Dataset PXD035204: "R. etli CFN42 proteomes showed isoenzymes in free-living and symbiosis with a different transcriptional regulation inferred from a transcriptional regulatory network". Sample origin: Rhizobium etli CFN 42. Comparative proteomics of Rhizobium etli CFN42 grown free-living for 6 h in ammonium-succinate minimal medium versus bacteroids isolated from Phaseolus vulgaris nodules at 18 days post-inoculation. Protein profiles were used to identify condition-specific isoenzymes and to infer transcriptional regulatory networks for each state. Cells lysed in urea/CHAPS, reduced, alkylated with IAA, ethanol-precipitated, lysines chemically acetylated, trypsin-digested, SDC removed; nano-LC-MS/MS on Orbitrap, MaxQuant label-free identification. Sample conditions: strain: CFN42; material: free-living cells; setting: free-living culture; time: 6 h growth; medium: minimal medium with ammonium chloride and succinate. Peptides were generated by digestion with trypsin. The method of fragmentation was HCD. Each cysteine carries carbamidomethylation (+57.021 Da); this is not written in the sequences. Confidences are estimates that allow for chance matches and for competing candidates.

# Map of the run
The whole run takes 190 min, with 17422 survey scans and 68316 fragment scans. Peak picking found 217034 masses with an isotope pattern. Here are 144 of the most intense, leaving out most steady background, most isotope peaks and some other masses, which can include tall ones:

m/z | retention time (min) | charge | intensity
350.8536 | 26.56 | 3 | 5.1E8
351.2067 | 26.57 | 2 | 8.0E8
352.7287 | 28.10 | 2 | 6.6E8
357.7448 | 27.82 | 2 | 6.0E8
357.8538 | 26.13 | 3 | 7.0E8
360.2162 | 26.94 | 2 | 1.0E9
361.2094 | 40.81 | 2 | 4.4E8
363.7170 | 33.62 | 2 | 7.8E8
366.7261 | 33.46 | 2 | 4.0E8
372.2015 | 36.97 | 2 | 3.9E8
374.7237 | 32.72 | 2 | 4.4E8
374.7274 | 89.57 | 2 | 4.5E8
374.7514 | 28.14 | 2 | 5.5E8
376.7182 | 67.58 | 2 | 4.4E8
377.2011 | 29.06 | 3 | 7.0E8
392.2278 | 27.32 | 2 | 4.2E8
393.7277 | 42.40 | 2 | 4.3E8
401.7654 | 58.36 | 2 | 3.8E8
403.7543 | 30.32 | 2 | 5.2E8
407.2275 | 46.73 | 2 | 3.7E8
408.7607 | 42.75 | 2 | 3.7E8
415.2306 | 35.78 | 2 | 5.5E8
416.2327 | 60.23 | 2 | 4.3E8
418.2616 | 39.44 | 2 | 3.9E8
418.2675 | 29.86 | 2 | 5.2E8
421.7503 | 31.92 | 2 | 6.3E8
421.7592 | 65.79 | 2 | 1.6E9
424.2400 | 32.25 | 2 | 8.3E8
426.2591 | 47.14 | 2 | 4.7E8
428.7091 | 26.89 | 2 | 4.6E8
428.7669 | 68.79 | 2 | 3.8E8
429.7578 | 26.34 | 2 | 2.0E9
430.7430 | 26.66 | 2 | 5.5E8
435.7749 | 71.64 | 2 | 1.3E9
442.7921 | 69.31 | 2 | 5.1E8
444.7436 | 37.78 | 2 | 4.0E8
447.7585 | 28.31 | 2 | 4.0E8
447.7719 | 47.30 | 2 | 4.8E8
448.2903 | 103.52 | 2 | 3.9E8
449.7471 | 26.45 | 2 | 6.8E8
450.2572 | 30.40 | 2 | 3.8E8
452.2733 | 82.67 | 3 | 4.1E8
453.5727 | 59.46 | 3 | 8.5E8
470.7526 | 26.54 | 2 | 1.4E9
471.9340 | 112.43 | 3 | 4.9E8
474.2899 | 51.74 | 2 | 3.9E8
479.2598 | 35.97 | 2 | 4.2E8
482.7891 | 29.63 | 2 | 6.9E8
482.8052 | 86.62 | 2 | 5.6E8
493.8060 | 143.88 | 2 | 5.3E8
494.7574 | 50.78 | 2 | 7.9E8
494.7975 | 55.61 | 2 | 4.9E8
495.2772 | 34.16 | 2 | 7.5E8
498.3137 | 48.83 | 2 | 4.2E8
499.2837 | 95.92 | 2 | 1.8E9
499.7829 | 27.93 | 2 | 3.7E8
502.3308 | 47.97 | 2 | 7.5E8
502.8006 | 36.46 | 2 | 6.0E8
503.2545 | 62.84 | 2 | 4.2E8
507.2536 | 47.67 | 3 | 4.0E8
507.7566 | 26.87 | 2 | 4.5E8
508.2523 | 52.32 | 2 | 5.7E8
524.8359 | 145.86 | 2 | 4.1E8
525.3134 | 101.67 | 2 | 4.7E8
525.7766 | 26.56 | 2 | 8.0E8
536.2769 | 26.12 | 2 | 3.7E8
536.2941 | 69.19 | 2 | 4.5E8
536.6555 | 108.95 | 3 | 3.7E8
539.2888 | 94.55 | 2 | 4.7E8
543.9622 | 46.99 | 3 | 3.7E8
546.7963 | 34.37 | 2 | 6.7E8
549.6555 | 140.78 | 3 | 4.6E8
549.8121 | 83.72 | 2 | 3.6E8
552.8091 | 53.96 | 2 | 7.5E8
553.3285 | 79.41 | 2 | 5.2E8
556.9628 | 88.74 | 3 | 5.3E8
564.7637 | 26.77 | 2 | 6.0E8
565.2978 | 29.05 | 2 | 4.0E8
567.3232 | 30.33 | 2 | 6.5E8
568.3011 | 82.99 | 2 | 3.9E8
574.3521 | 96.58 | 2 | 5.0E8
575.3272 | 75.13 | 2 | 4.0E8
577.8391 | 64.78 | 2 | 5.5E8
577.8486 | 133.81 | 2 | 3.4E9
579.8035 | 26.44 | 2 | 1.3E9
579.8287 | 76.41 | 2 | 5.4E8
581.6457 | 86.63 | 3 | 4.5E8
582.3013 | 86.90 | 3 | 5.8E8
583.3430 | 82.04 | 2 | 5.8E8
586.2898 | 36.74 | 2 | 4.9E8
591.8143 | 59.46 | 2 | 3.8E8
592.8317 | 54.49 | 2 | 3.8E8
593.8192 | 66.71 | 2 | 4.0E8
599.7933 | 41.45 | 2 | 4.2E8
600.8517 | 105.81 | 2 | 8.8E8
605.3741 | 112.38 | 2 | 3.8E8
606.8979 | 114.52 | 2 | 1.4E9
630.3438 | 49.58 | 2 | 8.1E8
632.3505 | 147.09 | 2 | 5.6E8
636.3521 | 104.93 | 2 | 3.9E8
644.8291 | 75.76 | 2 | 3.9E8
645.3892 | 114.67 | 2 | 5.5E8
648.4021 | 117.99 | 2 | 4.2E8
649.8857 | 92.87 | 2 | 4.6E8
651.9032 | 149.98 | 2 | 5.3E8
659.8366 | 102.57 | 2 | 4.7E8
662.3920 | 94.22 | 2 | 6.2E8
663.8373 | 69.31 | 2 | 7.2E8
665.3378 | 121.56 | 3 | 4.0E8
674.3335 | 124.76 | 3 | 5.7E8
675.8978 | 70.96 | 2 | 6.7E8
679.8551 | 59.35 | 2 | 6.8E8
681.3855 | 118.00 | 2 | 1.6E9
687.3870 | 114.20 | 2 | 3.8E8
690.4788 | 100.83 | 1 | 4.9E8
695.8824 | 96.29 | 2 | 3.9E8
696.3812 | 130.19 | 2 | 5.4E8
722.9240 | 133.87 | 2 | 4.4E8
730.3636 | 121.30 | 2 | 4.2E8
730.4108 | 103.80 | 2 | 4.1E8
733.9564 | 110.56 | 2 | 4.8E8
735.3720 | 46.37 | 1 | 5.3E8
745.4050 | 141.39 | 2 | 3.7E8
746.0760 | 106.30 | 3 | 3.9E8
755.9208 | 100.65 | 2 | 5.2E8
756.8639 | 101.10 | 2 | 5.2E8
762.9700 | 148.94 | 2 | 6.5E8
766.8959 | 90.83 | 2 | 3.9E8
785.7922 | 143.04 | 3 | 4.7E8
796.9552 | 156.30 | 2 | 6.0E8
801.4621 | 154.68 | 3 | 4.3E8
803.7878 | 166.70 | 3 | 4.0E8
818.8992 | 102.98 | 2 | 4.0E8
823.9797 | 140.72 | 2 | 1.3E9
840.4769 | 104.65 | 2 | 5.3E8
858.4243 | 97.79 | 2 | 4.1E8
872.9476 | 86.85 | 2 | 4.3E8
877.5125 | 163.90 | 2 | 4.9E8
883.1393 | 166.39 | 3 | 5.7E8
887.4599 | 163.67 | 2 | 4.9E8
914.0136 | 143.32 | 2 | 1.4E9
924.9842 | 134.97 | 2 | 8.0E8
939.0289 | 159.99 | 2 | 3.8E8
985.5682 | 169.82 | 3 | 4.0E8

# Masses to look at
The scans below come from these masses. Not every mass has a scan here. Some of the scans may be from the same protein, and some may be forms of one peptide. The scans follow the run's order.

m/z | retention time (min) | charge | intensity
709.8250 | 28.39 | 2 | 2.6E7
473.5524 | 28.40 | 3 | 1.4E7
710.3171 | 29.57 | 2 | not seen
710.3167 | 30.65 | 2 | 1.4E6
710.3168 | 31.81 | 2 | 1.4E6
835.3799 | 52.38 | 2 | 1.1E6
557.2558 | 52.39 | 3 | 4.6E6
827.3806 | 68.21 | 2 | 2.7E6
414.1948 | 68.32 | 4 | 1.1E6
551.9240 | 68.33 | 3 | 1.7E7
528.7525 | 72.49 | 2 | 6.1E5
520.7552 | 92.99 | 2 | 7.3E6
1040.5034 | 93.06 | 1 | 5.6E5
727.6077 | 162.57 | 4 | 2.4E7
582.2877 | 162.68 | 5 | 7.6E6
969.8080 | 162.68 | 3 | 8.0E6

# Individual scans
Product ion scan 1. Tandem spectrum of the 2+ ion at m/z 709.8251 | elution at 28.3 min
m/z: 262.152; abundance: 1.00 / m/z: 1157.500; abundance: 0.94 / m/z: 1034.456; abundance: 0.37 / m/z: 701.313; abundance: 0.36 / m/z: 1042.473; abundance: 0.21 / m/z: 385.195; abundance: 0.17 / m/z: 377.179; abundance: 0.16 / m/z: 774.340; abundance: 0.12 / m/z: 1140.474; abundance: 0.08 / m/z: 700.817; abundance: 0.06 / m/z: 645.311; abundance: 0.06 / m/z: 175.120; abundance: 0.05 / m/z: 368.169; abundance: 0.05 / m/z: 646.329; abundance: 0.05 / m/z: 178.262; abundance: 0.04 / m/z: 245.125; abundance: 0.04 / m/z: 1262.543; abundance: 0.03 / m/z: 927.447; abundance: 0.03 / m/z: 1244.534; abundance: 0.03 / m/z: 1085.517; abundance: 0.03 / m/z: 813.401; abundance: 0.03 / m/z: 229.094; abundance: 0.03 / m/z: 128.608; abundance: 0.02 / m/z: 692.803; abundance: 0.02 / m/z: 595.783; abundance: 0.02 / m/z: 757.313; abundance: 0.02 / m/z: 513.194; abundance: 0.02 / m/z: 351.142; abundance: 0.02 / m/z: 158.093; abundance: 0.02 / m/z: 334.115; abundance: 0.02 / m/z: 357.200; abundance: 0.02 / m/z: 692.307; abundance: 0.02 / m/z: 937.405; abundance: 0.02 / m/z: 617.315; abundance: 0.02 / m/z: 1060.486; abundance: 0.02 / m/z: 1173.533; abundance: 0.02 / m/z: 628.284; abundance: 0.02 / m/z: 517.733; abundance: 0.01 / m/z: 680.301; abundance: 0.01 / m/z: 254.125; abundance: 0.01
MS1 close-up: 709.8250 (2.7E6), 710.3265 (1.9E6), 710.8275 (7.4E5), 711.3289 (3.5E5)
Peak annotations: 175.12 (y1), 262.15 (y2), 377.18 (y3), 774.34 (y7), 937.41 (y8), 1034.46 (y9), 517.73 (y9(2+)), 595.78 (y10(2+)), 229.09 (b2), 385.20 (b3), 645.31 (b5), 813.40 (b7), 927.45 (b8), 1042.47 (b9), 1157.50 (b10), 1244.53 (b11), 158.09 (y1-17), 245.13 (y2-17), 757.31 (y7-17), 1173.53 (y10-17), 368.17 (b3-17), 628.28 (b5-17), 1140.47 (b10-17), 357.20 (a3), 617.32 (a5), 700.82 (prec-18(2+)), 701.31 (prec-17(2+)), 513.19 (int. PANDD)
Peptide candidates: {"NNRPYPANDDSR": "99%"}

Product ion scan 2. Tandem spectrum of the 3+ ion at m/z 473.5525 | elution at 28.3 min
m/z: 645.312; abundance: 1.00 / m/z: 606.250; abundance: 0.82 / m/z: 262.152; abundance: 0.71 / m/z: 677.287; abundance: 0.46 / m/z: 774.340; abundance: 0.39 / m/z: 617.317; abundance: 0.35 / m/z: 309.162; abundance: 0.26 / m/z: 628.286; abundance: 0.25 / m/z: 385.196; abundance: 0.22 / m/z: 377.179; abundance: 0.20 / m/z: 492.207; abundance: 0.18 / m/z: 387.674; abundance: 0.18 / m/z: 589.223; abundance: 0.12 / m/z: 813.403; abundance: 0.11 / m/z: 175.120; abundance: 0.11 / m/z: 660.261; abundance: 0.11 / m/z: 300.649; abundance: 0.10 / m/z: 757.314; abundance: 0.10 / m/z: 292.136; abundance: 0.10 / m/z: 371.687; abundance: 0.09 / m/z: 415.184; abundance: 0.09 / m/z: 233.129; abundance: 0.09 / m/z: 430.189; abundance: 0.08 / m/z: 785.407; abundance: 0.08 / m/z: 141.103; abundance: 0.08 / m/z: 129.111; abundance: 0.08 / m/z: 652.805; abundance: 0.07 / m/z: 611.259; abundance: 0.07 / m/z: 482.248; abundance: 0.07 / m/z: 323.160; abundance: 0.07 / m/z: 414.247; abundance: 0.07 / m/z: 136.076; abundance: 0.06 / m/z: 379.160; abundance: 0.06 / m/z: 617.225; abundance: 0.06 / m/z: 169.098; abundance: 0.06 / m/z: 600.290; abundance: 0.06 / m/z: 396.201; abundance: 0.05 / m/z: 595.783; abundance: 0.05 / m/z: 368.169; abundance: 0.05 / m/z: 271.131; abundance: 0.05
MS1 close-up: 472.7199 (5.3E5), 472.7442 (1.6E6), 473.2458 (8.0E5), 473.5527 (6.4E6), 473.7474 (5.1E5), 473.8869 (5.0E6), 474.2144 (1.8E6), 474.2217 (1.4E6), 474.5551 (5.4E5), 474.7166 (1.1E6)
The same neutral mass as scan 1, at another charge and at about the same time. Recurring here: that scan's b3, b5, b7, y1, y2, y3, y7 and y10(2+).
Peak annotations: 175.12 (y1), 262.15 (y2), 377.18 (y3), 492.21 (y4), 606.25 (y5), 677.29 (y6), 774.34 (y7), 387.67 (y7(2+)), 595.78 (y10(2+)), 652.81 (y11(2+)), 385.20 (b3), 482.25 (b4), 645.31 (b5), 323.16 (b5(2+)), 371.69 (b6(2+)), 813.40 (b7), 589.22 (y5-17), 660.26 (y6-17), 757.31 (y7-17), 379.16 (y7-17(2+)), 368.17 (b3-17), 628.29 (b5-17), 617.32 (a5), 785.41 (a7), 141.10 (int. PA-28), 169.10 (int. PA), 136.08 (immonium Y)
Peptide candidates: {"NNRPYPANDDSR": "99%"}

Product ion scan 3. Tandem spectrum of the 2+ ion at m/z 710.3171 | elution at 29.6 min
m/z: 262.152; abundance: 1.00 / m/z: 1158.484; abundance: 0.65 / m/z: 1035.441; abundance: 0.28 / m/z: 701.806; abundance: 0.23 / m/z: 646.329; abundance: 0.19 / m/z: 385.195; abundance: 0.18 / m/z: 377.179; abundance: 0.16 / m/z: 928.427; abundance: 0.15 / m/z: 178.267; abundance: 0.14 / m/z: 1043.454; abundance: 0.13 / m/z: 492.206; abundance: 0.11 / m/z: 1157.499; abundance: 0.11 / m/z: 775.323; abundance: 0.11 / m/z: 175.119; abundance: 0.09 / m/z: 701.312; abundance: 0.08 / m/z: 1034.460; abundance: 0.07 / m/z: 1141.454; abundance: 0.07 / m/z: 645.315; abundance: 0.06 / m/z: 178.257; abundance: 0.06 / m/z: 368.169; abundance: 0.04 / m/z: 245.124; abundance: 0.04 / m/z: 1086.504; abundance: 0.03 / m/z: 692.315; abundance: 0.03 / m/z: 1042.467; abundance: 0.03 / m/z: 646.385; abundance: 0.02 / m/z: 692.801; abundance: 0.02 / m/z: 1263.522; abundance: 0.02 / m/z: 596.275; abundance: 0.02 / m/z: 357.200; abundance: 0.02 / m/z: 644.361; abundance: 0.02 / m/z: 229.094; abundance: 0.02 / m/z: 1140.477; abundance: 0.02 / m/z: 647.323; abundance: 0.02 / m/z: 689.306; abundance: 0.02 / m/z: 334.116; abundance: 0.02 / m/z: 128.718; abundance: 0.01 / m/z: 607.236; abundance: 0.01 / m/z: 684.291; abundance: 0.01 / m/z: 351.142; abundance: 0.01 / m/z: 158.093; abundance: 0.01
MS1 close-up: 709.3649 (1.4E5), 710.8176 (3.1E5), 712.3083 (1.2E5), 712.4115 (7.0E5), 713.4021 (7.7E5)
Relative to scan 2, the neutral mass is about 0.98 Da heavier. The peaks in common include scan 2's b3, b5, y1, y2, y3 and y4. Shifted by that mass, divided by the ion's charge: scan 2's y5 to 607.24, y7 to 775.32, y10(2+) to 596.28.
Peak annotations: 175.12 (y1), 262.15 (y2), 377.18 (y3), 492.21 (y4), 607.24 (y5), 775.32 (y7), 1035.44 (y9), 596.28 (y10(2+)), 229.09 (b2), 385.20 (b3), 645.32 (b5), 928.43 (b8), 1043.45 (b9), 1158.48 (b10), 158.09 (y1-17), 245.12 (y2-17), 368.17 (b3-17), 1140.48 (b10-18), 1141.45 (b10-17), 357.20 (a3), 701.31 (prec-18(2+)), 701.81 (prec-17(2+))
Peptide candidates: {"NNRPYPAN(deam)DDSR": "99%"}

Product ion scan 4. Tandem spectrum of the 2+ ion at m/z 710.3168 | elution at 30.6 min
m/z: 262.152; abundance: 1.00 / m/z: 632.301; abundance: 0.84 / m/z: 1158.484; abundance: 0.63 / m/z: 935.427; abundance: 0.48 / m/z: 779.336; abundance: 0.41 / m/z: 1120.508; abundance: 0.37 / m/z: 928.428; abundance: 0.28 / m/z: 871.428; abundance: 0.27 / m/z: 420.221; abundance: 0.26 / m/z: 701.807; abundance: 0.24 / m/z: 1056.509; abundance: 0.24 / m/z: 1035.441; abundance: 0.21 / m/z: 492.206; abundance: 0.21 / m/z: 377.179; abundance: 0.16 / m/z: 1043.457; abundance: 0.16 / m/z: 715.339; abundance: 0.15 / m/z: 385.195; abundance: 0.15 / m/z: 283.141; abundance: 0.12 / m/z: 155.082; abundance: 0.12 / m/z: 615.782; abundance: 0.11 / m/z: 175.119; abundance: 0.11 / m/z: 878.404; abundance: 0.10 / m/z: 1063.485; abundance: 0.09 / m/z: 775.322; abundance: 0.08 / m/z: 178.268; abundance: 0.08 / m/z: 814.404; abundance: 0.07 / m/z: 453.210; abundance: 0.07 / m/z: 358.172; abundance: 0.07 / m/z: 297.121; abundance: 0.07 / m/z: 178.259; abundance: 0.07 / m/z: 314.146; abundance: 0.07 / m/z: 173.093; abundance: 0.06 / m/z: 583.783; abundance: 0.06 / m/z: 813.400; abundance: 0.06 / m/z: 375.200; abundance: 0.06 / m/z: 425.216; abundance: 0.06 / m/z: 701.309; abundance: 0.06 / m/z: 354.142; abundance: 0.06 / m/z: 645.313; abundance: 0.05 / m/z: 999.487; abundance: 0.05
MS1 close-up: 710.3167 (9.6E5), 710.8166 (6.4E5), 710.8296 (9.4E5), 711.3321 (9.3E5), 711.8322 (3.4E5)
The same precursor as scan 3. Shared peaks include scan 3's b9, b10, y1, y2, y3, y4, y7 and y9.
Peak annotations: 175.12 (y1), 262.15 (y2), 377.18 (y3), 492.21 (y4), 775.32 (y7), 1035.44 (y9), 385.20 (b3), 645.31 (b5), 813.40 (b7), 928.43 (b8), 1043.46 (b9), 1158.48 (b10), 701.31 (prec-18(2+)), 701.81 (prec-17(2+))
Peptide candidates: {"NNRPYPAN(deam)DDSR": "99%"}

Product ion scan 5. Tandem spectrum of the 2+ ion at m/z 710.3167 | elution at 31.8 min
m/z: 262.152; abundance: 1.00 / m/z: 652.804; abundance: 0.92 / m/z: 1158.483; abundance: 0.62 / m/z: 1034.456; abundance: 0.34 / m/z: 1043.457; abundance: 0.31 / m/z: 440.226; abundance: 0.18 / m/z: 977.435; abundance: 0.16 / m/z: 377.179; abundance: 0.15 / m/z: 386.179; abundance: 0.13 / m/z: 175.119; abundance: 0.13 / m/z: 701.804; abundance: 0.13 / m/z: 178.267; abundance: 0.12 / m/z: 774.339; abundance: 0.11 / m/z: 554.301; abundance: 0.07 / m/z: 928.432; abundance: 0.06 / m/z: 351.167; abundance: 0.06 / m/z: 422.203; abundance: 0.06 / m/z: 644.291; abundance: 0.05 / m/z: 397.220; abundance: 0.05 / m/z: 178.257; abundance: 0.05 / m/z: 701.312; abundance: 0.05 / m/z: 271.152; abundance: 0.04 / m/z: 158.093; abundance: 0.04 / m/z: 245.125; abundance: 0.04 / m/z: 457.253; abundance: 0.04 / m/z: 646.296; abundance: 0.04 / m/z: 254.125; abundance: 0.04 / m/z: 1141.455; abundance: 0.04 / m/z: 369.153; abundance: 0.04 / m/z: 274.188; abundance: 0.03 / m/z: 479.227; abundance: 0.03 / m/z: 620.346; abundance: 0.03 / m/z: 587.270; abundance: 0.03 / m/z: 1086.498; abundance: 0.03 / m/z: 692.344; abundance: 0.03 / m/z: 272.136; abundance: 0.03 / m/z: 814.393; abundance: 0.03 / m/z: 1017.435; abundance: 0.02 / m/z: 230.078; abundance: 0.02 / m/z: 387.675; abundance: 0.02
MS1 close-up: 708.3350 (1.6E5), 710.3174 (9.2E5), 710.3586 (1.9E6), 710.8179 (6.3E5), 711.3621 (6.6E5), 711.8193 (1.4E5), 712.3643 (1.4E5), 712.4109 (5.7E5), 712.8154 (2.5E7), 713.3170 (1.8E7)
Same precursor as scan 4. A modification may sit on another residue here, which would move the fragments between the two sites. Shared peaks include that scan's b8, b9, b10, y1, y2 and y3.
Peak annotations: 175.12 (y1), 262.15 (y2), 377.18 (y3), 774.34 (y7), 387.68 (y7(2+)), 1034.46 (y9), 652.80 (y11(2+)), 230.08 (b2), 386.18 (b3), 646.30 (b5), 814.39 (b7), 928.43 (b8), 1043.46 (b9), 1158.48 (b10), 158.09 (y1-17), 245.13 (y2-17), 1017.44 (y9-17), 587.27 (y10-17(2+)), 644.29 (y11-17(2+)), 369.15 (b3-17), 1141.46 (b10-17), 701.31 (prec-18(2+)), 701.80 (prec-17(2+)), 271.15 (int. NR)
Peptide candidates: {"N(deam)NRPYPANDDSR": "98%"}

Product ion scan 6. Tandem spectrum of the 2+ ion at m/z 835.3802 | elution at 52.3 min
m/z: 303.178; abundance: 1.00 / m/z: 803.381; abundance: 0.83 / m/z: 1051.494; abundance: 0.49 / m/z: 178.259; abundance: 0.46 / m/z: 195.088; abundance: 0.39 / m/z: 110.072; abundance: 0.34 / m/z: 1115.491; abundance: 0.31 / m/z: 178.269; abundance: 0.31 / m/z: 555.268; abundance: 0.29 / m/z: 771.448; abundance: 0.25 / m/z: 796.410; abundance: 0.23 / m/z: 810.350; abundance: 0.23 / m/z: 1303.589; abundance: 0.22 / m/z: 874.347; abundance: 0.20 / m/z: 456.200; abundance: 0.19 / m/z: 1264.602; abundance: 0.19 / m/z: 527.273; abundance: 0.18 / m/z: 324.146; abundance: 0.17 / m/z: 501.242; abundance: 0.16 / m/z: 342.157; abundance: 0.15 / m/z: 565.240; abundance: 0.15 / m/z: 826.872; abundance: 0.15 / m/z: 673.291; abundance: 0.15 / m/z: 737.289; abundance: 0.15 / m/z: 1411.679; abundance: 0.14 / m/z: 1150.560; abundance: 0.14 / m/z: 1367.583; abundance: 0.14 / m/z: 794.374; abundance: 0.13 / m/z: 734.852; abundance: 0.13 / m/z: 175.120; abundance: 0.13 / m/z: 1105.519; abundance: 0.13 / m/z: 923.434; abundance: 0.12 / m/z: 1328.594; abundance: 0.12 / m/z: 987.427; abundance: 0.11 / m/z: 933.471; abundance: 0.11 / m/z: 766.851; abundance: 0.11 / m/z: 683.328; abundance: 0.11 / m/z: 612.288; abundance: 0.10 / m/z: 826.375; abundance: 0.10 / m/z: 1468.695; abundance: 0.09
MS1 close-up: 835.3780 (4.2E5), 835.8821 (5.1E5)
Peak annotations: 175.12 (y1), 303.18 (y2), 565.24 (y4), 737.29 (y6), 874.35 (y7), 987.43 (y8), 1115.49 (y10), 1328.59 (y12), 766.85 (y14(2+)), 195.09 (b2), 342.16 (b3), 456.20 (b4), 555.27 (b5), 612.29 (b6), 683.33 (b7), 796.41 (b8), 933.47 (b9), 1105.52 (b11), 1367.58 (b13), 501.24 (y4-64), 673.29 (y6-64), 810.35 (y7-64), 923.43 (y8-64), 1051.49 (y10-64), 1150.56 (y11-64), 1264.60 (y12-64), 1411.68 (y13-64), 1468.70 (y14-64), 734.85 (y14-64(2+)), 324.15 (b3-18), 1303.59 (b13-64), 527.27 (a5), 803.38 (prec-64(2+)), 826.38 (prec-18(2+)), 826.87 (prec-17(2+)), 110.07 (immonium H)
Peptide candidates: {"HGFNVGALHGDM(ox)DQR": "99%"}

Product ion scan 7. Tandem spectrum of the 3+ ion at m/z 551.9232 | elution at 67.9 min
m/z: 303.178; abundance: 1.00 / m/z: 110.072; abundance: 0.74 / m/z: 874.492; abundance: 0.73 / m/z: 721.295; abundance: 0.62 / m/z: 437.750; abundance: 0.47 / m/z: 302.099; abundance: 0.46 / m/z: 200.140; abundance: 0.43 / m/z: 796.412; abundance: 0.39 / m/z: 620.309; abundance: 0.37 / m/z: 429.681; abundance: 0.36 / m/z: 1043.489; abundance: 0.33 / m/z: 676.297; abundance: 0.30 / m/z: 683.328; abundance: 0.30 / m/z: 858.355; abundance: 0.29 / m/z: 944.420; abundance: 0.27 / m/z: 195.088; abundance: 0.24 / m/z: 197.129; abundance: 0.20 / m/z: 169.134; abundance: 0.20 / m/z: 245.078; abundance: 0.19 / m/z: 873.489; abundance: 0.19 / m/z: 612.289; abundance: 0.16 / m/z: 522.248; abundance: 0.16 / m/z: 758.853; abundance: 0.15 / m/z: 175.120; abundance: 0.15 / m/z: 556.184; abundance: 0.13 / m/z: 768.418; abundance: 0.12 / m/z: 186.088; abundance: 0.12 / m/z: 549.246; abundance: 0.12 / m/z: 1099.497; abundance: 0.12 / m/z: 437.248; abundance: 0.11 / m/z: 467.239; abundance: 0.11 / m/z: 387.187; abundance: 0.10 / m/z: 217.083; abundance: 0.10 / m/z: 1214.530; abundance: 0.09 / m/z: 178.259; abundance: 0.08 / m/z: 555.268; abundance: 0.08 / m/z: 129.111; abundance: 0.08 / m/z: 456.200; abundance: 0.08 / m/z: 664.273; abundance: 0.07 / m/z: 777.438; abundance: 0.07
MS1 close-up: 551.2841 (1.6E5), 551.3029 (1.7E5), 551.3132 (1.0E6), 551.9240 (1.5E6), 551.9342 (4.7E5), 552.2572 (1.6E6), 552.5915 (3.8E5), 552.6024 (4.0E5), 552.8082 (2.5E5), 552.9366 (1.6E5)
Compared with scan 6, this peptide measures about 16.00 Da lighter. The peaks in common include scan 6's b2, b4, b5, b6, b7, b8, y1 and y2. Shifted by that mass, divided by the ion's charge: that scan's y4 to 549.25, y6 to 721.30, y7 to 858.36, y10 to 1099.50, y14(2+) to 758.85.
Peak annotations: 175.12 (y1), 303.18 (y2), 549.25 (y4), 664.27 (y5), 721.30 (y6), 858.36 (y7), 429.68 (y7(2+)), 1099.50 (y10), 758.85 (y14(2+)), 195.09 (b2), 456.20 (b4), 555.27 (b5), 612.29 (b6), 683.33 (b7), 796.41 (b8), 467.24 (b9(2+)), 676.30 (b13(2+)), 768.42 (a8), 110.07 (immonium H)
Peptide candidates: {"HGFNVGALHGDMDQR": "99%"}

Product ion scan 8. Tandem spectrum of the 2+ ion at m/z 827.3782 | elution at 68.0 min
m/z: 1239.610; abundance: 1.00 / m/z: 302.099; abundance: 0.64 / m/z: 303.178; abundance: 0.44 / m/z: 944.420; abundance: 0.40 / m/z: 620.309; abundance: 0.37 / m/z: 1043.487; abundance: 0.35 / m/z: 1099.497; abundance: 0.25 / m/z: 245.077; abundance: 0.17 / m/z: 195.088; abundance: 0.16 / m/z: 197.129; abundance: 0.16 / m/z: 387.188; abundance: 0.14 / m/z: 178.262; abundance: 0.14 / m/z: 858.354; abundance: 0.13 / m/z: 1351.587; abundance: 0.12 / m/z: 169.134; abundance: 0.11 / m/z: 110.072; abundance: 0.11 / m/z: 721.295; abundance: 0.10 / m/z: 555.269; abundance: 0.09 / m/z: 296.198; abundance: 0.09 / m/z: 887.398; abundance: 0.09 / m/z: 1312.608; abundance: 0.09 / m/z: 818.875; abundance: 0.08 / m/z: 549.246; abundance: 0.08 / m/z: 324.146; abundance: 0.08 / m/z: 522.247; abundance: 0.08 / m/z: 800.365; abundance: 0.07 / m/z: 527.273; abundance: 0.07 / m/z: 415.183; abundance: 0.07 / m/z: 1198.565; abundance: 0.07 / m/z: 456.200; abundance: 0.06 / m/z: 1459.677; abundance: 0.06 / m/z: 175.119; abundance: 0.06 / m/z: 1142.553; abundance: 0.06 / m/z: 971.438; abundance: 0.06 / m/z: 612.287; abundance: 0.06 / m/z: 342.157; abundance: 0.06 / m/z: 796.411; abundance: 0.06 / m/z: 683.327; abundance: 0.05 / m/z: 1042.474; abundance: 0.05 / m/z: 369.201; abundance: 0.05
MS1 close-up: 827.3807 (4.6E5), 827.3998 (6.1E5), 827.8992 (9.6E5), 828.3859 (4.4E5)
The same neutral mass as scan 7, at another charge and at about the same time. Recurring here: scan 7's b7, b8, y1, y2, y4, y6, y7 and y10.
Peak annotations: 175.12 (y1), 303.18 (y2), 549.25 (y4), 721.30 (y6), 858.35 (y7), 971.44 (y8), 1042.47 (y9), 1099.50 (y10), 1198.57 (y11), 1312.61 (y12), 1459.68 (y13), 195.09 (b2), 342.16 (b3), 456.20 (b4), 555.27 (b5), 612.29 (b6), 683.33 (b7), 796.41 (b8), 1351.59 (b13), 324.15 (b3-18), 527.27 (a5), 818.88 (prec-17(2+)), 110.07 (immonium H)
Peptide candidates: {"HGFNVGALHGDMDQR": "99%"}
Likely also present: DEGIPVVGSSTGGEHGR, 2+, precursor 827.40. Ions: 245.08 (b2), 302.10 (b3), 369.20 (y3), 415.18 (b4), 800.37 (y8), 887.40 (y9), 944.42 (y10), 1043.49 (y11), 1142.55 (y12), 1239.61 (y13)

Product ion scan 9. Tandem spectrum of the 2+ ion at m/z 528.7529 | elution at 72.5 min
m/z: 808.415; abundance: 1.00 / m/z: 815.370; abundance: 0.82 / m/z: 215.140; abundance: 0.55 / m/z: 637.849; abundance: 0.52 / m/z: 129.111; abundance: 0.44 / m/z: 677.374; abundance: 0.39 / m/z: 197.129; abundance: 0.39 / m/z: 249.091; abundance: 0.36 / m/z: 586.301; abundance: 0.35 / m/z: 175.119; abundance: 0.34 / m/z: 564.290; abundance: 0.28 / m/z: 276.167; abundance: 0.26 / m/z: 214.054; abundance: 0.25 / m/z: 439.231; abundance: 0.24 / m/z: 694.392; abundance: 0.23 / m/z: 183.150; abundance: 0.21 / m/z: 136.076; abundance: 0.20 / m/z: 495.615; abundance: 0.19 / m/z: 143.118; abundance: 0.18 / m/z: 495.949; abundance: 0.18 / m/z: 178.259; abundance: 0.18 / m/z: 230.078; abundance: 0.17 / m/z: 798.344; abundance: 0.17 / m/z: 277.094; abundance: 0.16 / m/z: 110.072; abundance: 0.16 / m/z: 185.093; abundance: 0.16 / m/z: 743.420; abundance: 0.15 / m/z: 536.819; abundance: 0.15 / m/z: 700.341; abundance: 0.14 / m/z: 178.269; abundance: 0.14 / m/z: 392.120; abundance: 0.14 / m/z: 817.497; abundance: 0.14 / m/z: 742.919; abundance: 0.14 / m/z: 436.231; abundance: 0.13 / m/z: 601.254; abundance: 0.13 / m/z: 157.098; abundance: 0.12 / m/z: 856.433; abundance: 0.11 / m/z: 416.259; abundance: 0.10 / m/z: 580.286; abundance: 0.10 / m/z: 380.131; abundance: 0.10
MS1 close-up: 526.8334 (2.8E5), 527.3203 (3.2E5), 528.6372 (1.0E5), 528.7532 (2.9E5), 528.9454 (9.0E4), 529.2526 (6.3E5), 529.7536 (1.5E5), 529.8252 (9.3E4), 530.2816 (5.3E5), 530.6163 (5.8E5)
Peak annotations: 175.12 (y1), 436.23 (y3), 564.29 (y4), 677.37 (y5), 808.42 (y6), 249.09 (b2), 380.13 (b3), 185.09 (b2-64)
Peptide candidates: {"TM(ox)MLQNFR": "99%"}

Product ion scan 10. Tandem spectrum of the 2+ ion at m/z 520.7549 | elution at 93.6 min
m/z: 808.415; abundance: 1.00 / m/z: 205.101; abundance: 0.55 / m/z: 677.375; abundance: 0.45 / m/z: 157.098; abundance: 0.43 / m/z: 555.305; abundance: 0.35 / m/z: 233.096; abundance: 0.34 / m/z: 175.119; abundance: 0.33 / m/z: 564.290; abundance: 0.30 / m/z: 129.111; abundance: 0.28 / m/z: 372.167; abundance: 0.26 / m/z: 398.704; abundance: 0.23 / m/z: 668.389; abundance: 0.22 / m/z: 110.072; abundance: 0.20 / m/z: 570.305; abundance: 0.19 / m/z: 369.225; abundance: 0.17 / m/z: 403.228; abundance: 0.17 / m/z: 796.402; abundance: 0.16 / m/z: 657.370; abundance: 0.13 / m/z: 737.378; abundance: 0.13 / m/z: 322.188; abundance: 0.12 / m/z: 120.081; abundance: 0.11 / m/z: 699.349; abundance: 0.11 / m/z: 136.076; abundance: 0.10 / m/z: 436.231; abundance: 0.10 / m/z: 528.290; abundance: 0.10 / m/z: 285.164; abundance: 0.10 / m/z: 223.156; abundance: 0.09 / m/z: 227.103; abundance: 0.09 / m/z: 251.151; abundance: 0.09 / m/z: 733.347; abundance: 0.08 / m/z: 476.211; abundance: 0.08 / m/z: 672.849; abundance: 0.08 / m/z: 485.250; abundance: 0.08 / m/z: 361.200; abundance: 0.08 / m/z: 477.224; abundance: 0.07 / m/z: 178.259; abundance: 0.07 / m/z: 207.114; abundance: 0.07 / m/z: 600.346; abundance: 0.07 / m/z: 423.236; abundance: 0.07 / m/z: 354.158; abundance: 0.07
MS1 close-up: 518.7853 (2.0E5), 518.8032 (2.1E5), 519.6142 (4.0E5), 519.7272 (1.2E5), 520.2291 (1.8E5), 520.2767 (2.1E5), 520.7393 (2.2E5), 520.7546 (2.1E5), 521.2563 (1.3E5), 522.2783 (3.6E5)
Compared with scan 9, the neutral mass is about 16.00 Da lighter. Recurring here: scan 9's y1, y3, y4, y5 and y6. Moved by the same mass: scan 9's b2 to 233.10.
Peak annotations: 175.12 (y1), 322.19 (y2), 436.23 (y3), 564.29 (y4), 677.38 (y5), 808.42 (y6), 233.10 (b2), 477.22 (b4), 205.10 (a2), 120.08 (immonium F)
Peptide candidates: {"TMMLQNFR": "99%"}
Likely also present: SFHIWPPR, 2+, precursor 520.28. Ions: 369.23 (y3), 372.17 (b3), 485.25 (b4), 555.31 (y4), 668.39 (y5)

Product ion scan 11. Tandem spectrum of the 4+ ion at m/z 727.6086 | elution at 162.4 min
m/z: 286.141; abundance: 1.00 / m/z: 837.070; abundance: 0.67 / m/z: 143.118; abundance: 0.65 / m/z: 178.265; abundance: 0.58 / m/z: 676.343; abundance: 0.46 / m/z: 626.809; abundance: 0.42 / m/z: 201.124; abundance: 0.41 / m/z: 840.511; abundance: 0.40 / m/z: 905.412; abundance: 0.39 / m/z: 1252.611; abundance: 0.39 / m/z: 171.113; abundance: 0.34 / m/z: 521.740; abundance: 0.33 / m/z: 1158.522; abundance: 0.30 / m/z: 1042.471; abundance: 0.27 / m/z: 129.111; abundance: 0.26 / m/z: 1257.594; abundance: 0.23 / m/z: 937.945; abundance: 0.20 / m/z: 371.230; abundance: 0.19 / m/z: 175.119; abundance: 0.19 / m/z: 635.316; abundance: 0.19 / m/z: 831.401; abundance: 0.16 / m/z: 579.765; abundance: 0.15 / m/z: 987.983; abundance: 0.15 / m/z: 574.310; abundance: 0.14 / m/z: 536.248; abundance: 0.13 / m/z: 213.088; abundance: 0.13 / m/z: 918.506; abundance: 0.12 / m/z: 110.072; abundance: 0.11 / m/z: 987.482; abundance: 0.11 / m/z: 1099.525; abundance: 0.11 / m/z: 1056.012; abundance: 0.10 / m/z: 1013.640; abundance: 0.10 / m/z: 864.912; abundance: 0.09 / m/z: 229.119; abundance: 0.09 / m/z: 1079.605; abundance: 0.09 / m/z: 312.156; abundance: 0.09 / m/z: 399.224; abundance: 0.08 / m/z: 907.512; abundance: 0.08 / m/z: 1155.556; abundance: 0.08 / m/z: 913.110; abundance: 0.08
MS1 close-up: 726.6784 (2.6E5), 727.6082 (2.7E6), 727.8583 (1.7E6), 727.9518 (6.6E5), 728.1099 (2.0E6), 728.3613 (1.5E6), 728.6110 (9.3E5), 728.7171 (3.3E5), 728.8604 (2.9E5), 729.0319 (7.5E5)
Peak annotations: 175.12 (y1), 574.31 (y4), 905.41 (y7), 1042.47 (y8), 521.74 (y8(2+)), 1155.56 (y9), 1252.61 (y10), 626.81 (y10(2+)), 676.34 (y11(2+)), 937.95 (y15(2+)), 987.48 (y16(2+)), 1056.01 (y17(2+)), 1099.53 (y18(2+)), 837.07 (y21(3+)), 913.11 (y23(3+)), 171.11 (b2), 286.14 (b3), 399.22 (b4), 143.12 (a2), 371.23 (a4), 201.12 (int. LD-28), 213.09 (int. PD), 229.12 (int. LD), 312.16 (int. PDV), 536.25 (int. PDVSH), 635.32 (int. PDVSHV), 110.07 (immonium H), 987.98 (y16(2+)+i)
Peptide candidates: {"GLDIPDVSHVFNFDVPIHSEDYVHR": "99%"}

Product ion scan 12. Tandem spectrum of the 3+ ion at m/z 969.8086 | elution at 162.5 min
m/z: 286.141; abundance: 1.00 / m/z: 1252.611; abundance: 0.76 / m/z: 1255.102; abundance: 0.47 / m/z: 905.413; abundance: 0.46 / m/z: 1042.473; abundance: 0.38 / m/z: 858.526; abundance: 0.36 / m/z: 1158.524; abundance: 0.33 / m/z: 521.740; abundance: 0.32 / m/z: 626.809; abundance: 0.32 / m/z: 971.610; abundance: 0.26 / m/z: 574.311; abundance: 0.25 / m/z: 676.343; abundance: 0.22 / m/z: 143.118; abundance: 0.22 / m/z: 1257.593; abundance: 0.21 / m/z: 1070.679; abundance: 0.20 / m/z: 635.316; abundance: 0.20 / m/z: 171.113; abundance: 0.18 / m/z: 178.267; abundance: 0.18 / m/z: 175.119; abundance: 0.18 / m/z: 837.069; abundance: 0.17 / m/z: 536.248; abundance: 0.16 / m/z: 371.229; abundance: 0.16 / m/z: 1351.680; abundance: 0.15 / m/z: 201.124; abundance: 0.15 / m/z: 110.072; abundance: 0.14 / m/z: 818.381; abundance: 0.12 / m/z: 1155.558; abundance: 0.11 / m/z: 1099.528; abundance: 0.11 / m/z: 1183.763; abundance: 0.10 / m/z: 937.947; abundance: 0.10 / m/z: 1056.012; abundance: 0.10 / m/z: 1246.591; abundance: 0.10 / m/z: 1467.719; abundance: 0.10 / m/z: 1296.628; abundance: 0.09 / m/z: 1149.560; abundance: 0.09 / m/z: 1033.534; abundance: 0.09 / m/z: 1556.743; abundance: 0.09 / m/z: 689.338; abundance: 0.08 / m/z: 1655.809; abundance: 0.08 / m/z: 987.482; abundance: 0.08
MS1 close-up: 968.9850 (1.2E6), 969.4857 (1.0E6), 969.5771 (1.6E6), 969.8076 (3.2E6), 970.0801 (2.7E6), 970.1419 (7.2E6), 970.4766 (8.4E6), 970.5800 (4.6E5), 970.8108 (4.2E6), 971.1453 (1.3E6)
The same neutral mass as scan 11, at another charge and at about the same time. The peaks in common include that scan's y9, y10, y10(2+), y11(2+), y15(2+), y16(2+), y17(2+) and y18(2+).
Peak annotations: 175.12 (y1), 574.31 (y4), 689.34 (y5), 818.38 (y6), 905.41 (y7), 1042.47 (y8), 521.74 (y8(2+)), 1155.56 (y9), 1252.61 (y10), 626.81 (y10(2+)), 1351.68 (y11), 676.34 (y11(2+)), 937.95 (y15(2+)), 987.48 (y16(2+)), 1056.01 (y17(2+)), 1099.53 (y18(2+)), 1255.10 (y21(2+)), 171.11 (b2), 286.14 (b3), 1033.53 (b10), 1556.74 (b14), 1655.81 (b15), 1246.59 (y21-17(2+)), 143.12 (a2), 536.25 (int. PDVSH), 635.32 (int. PDVSHV), 110.07 (immonium H)
Peptide candidates: {"GLDIPDVSHVFNFDVPIHSEDYVHR": "99%"}

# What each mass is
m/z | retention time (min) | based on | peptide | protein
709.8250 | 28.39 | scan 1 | NNRPYPANDDSR | rhlE1
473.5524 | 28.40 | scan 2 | NNRPYPANDDSR | rhlE1
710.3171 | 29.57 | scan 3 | NNRPYPAN(deam)DDSR | rhlE1
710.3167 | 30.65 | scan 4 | NNRPYPAN(deam)DDSR | rhlE1
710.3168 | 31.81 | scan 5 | N(deam)NRPYPANDDSR | rhlE1
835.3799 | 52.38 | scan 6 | HGFNVGALHGDM(ox)DQR | rhlE1
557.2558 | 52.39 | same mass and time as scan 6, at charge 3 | HGFNVGALHGDM(ox)DQR | rhlE1
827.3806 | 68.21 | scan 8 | HGFNVGALHGDMDQR | rhlE1
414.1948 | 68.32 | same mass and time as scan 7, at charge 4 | HGFNVGALHGDMDQR | rhlE1
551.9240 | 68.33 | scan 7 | HGFNVGALHGDMDQR | rhlE1
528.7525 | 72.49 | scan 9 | TM(ox)MLQNFR | rhlE1
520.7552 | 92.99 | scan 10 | TMMLQNFR | rhlE1
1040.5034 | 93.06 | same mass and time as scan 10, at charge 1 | TMMLQNFR | rhlE1
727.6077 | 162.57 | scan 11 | GLDIPDVSHVFNFDVPIHSEDYVHR | rhlE1
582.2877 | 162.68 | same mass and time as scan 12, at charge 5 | GLDIPDVSHVFNFDVPIHSEDYVHR | rhlE1
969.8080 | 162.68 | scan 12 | GLDIPDVSHVFNFDVPIHSEDYVHR | rhlE1

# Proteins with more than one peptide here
- Scans 1, 2, 3, 4, 5, 6, 7, 8, 9, 10, 11 and 12: 4 peptides of DEAD-box ATP-dependent RNA helicase RhpA (rhlE1, Q2K7Z1). These scans cover residues 291-305, 308-315, 331-355 and 483-494 of its 527 residues.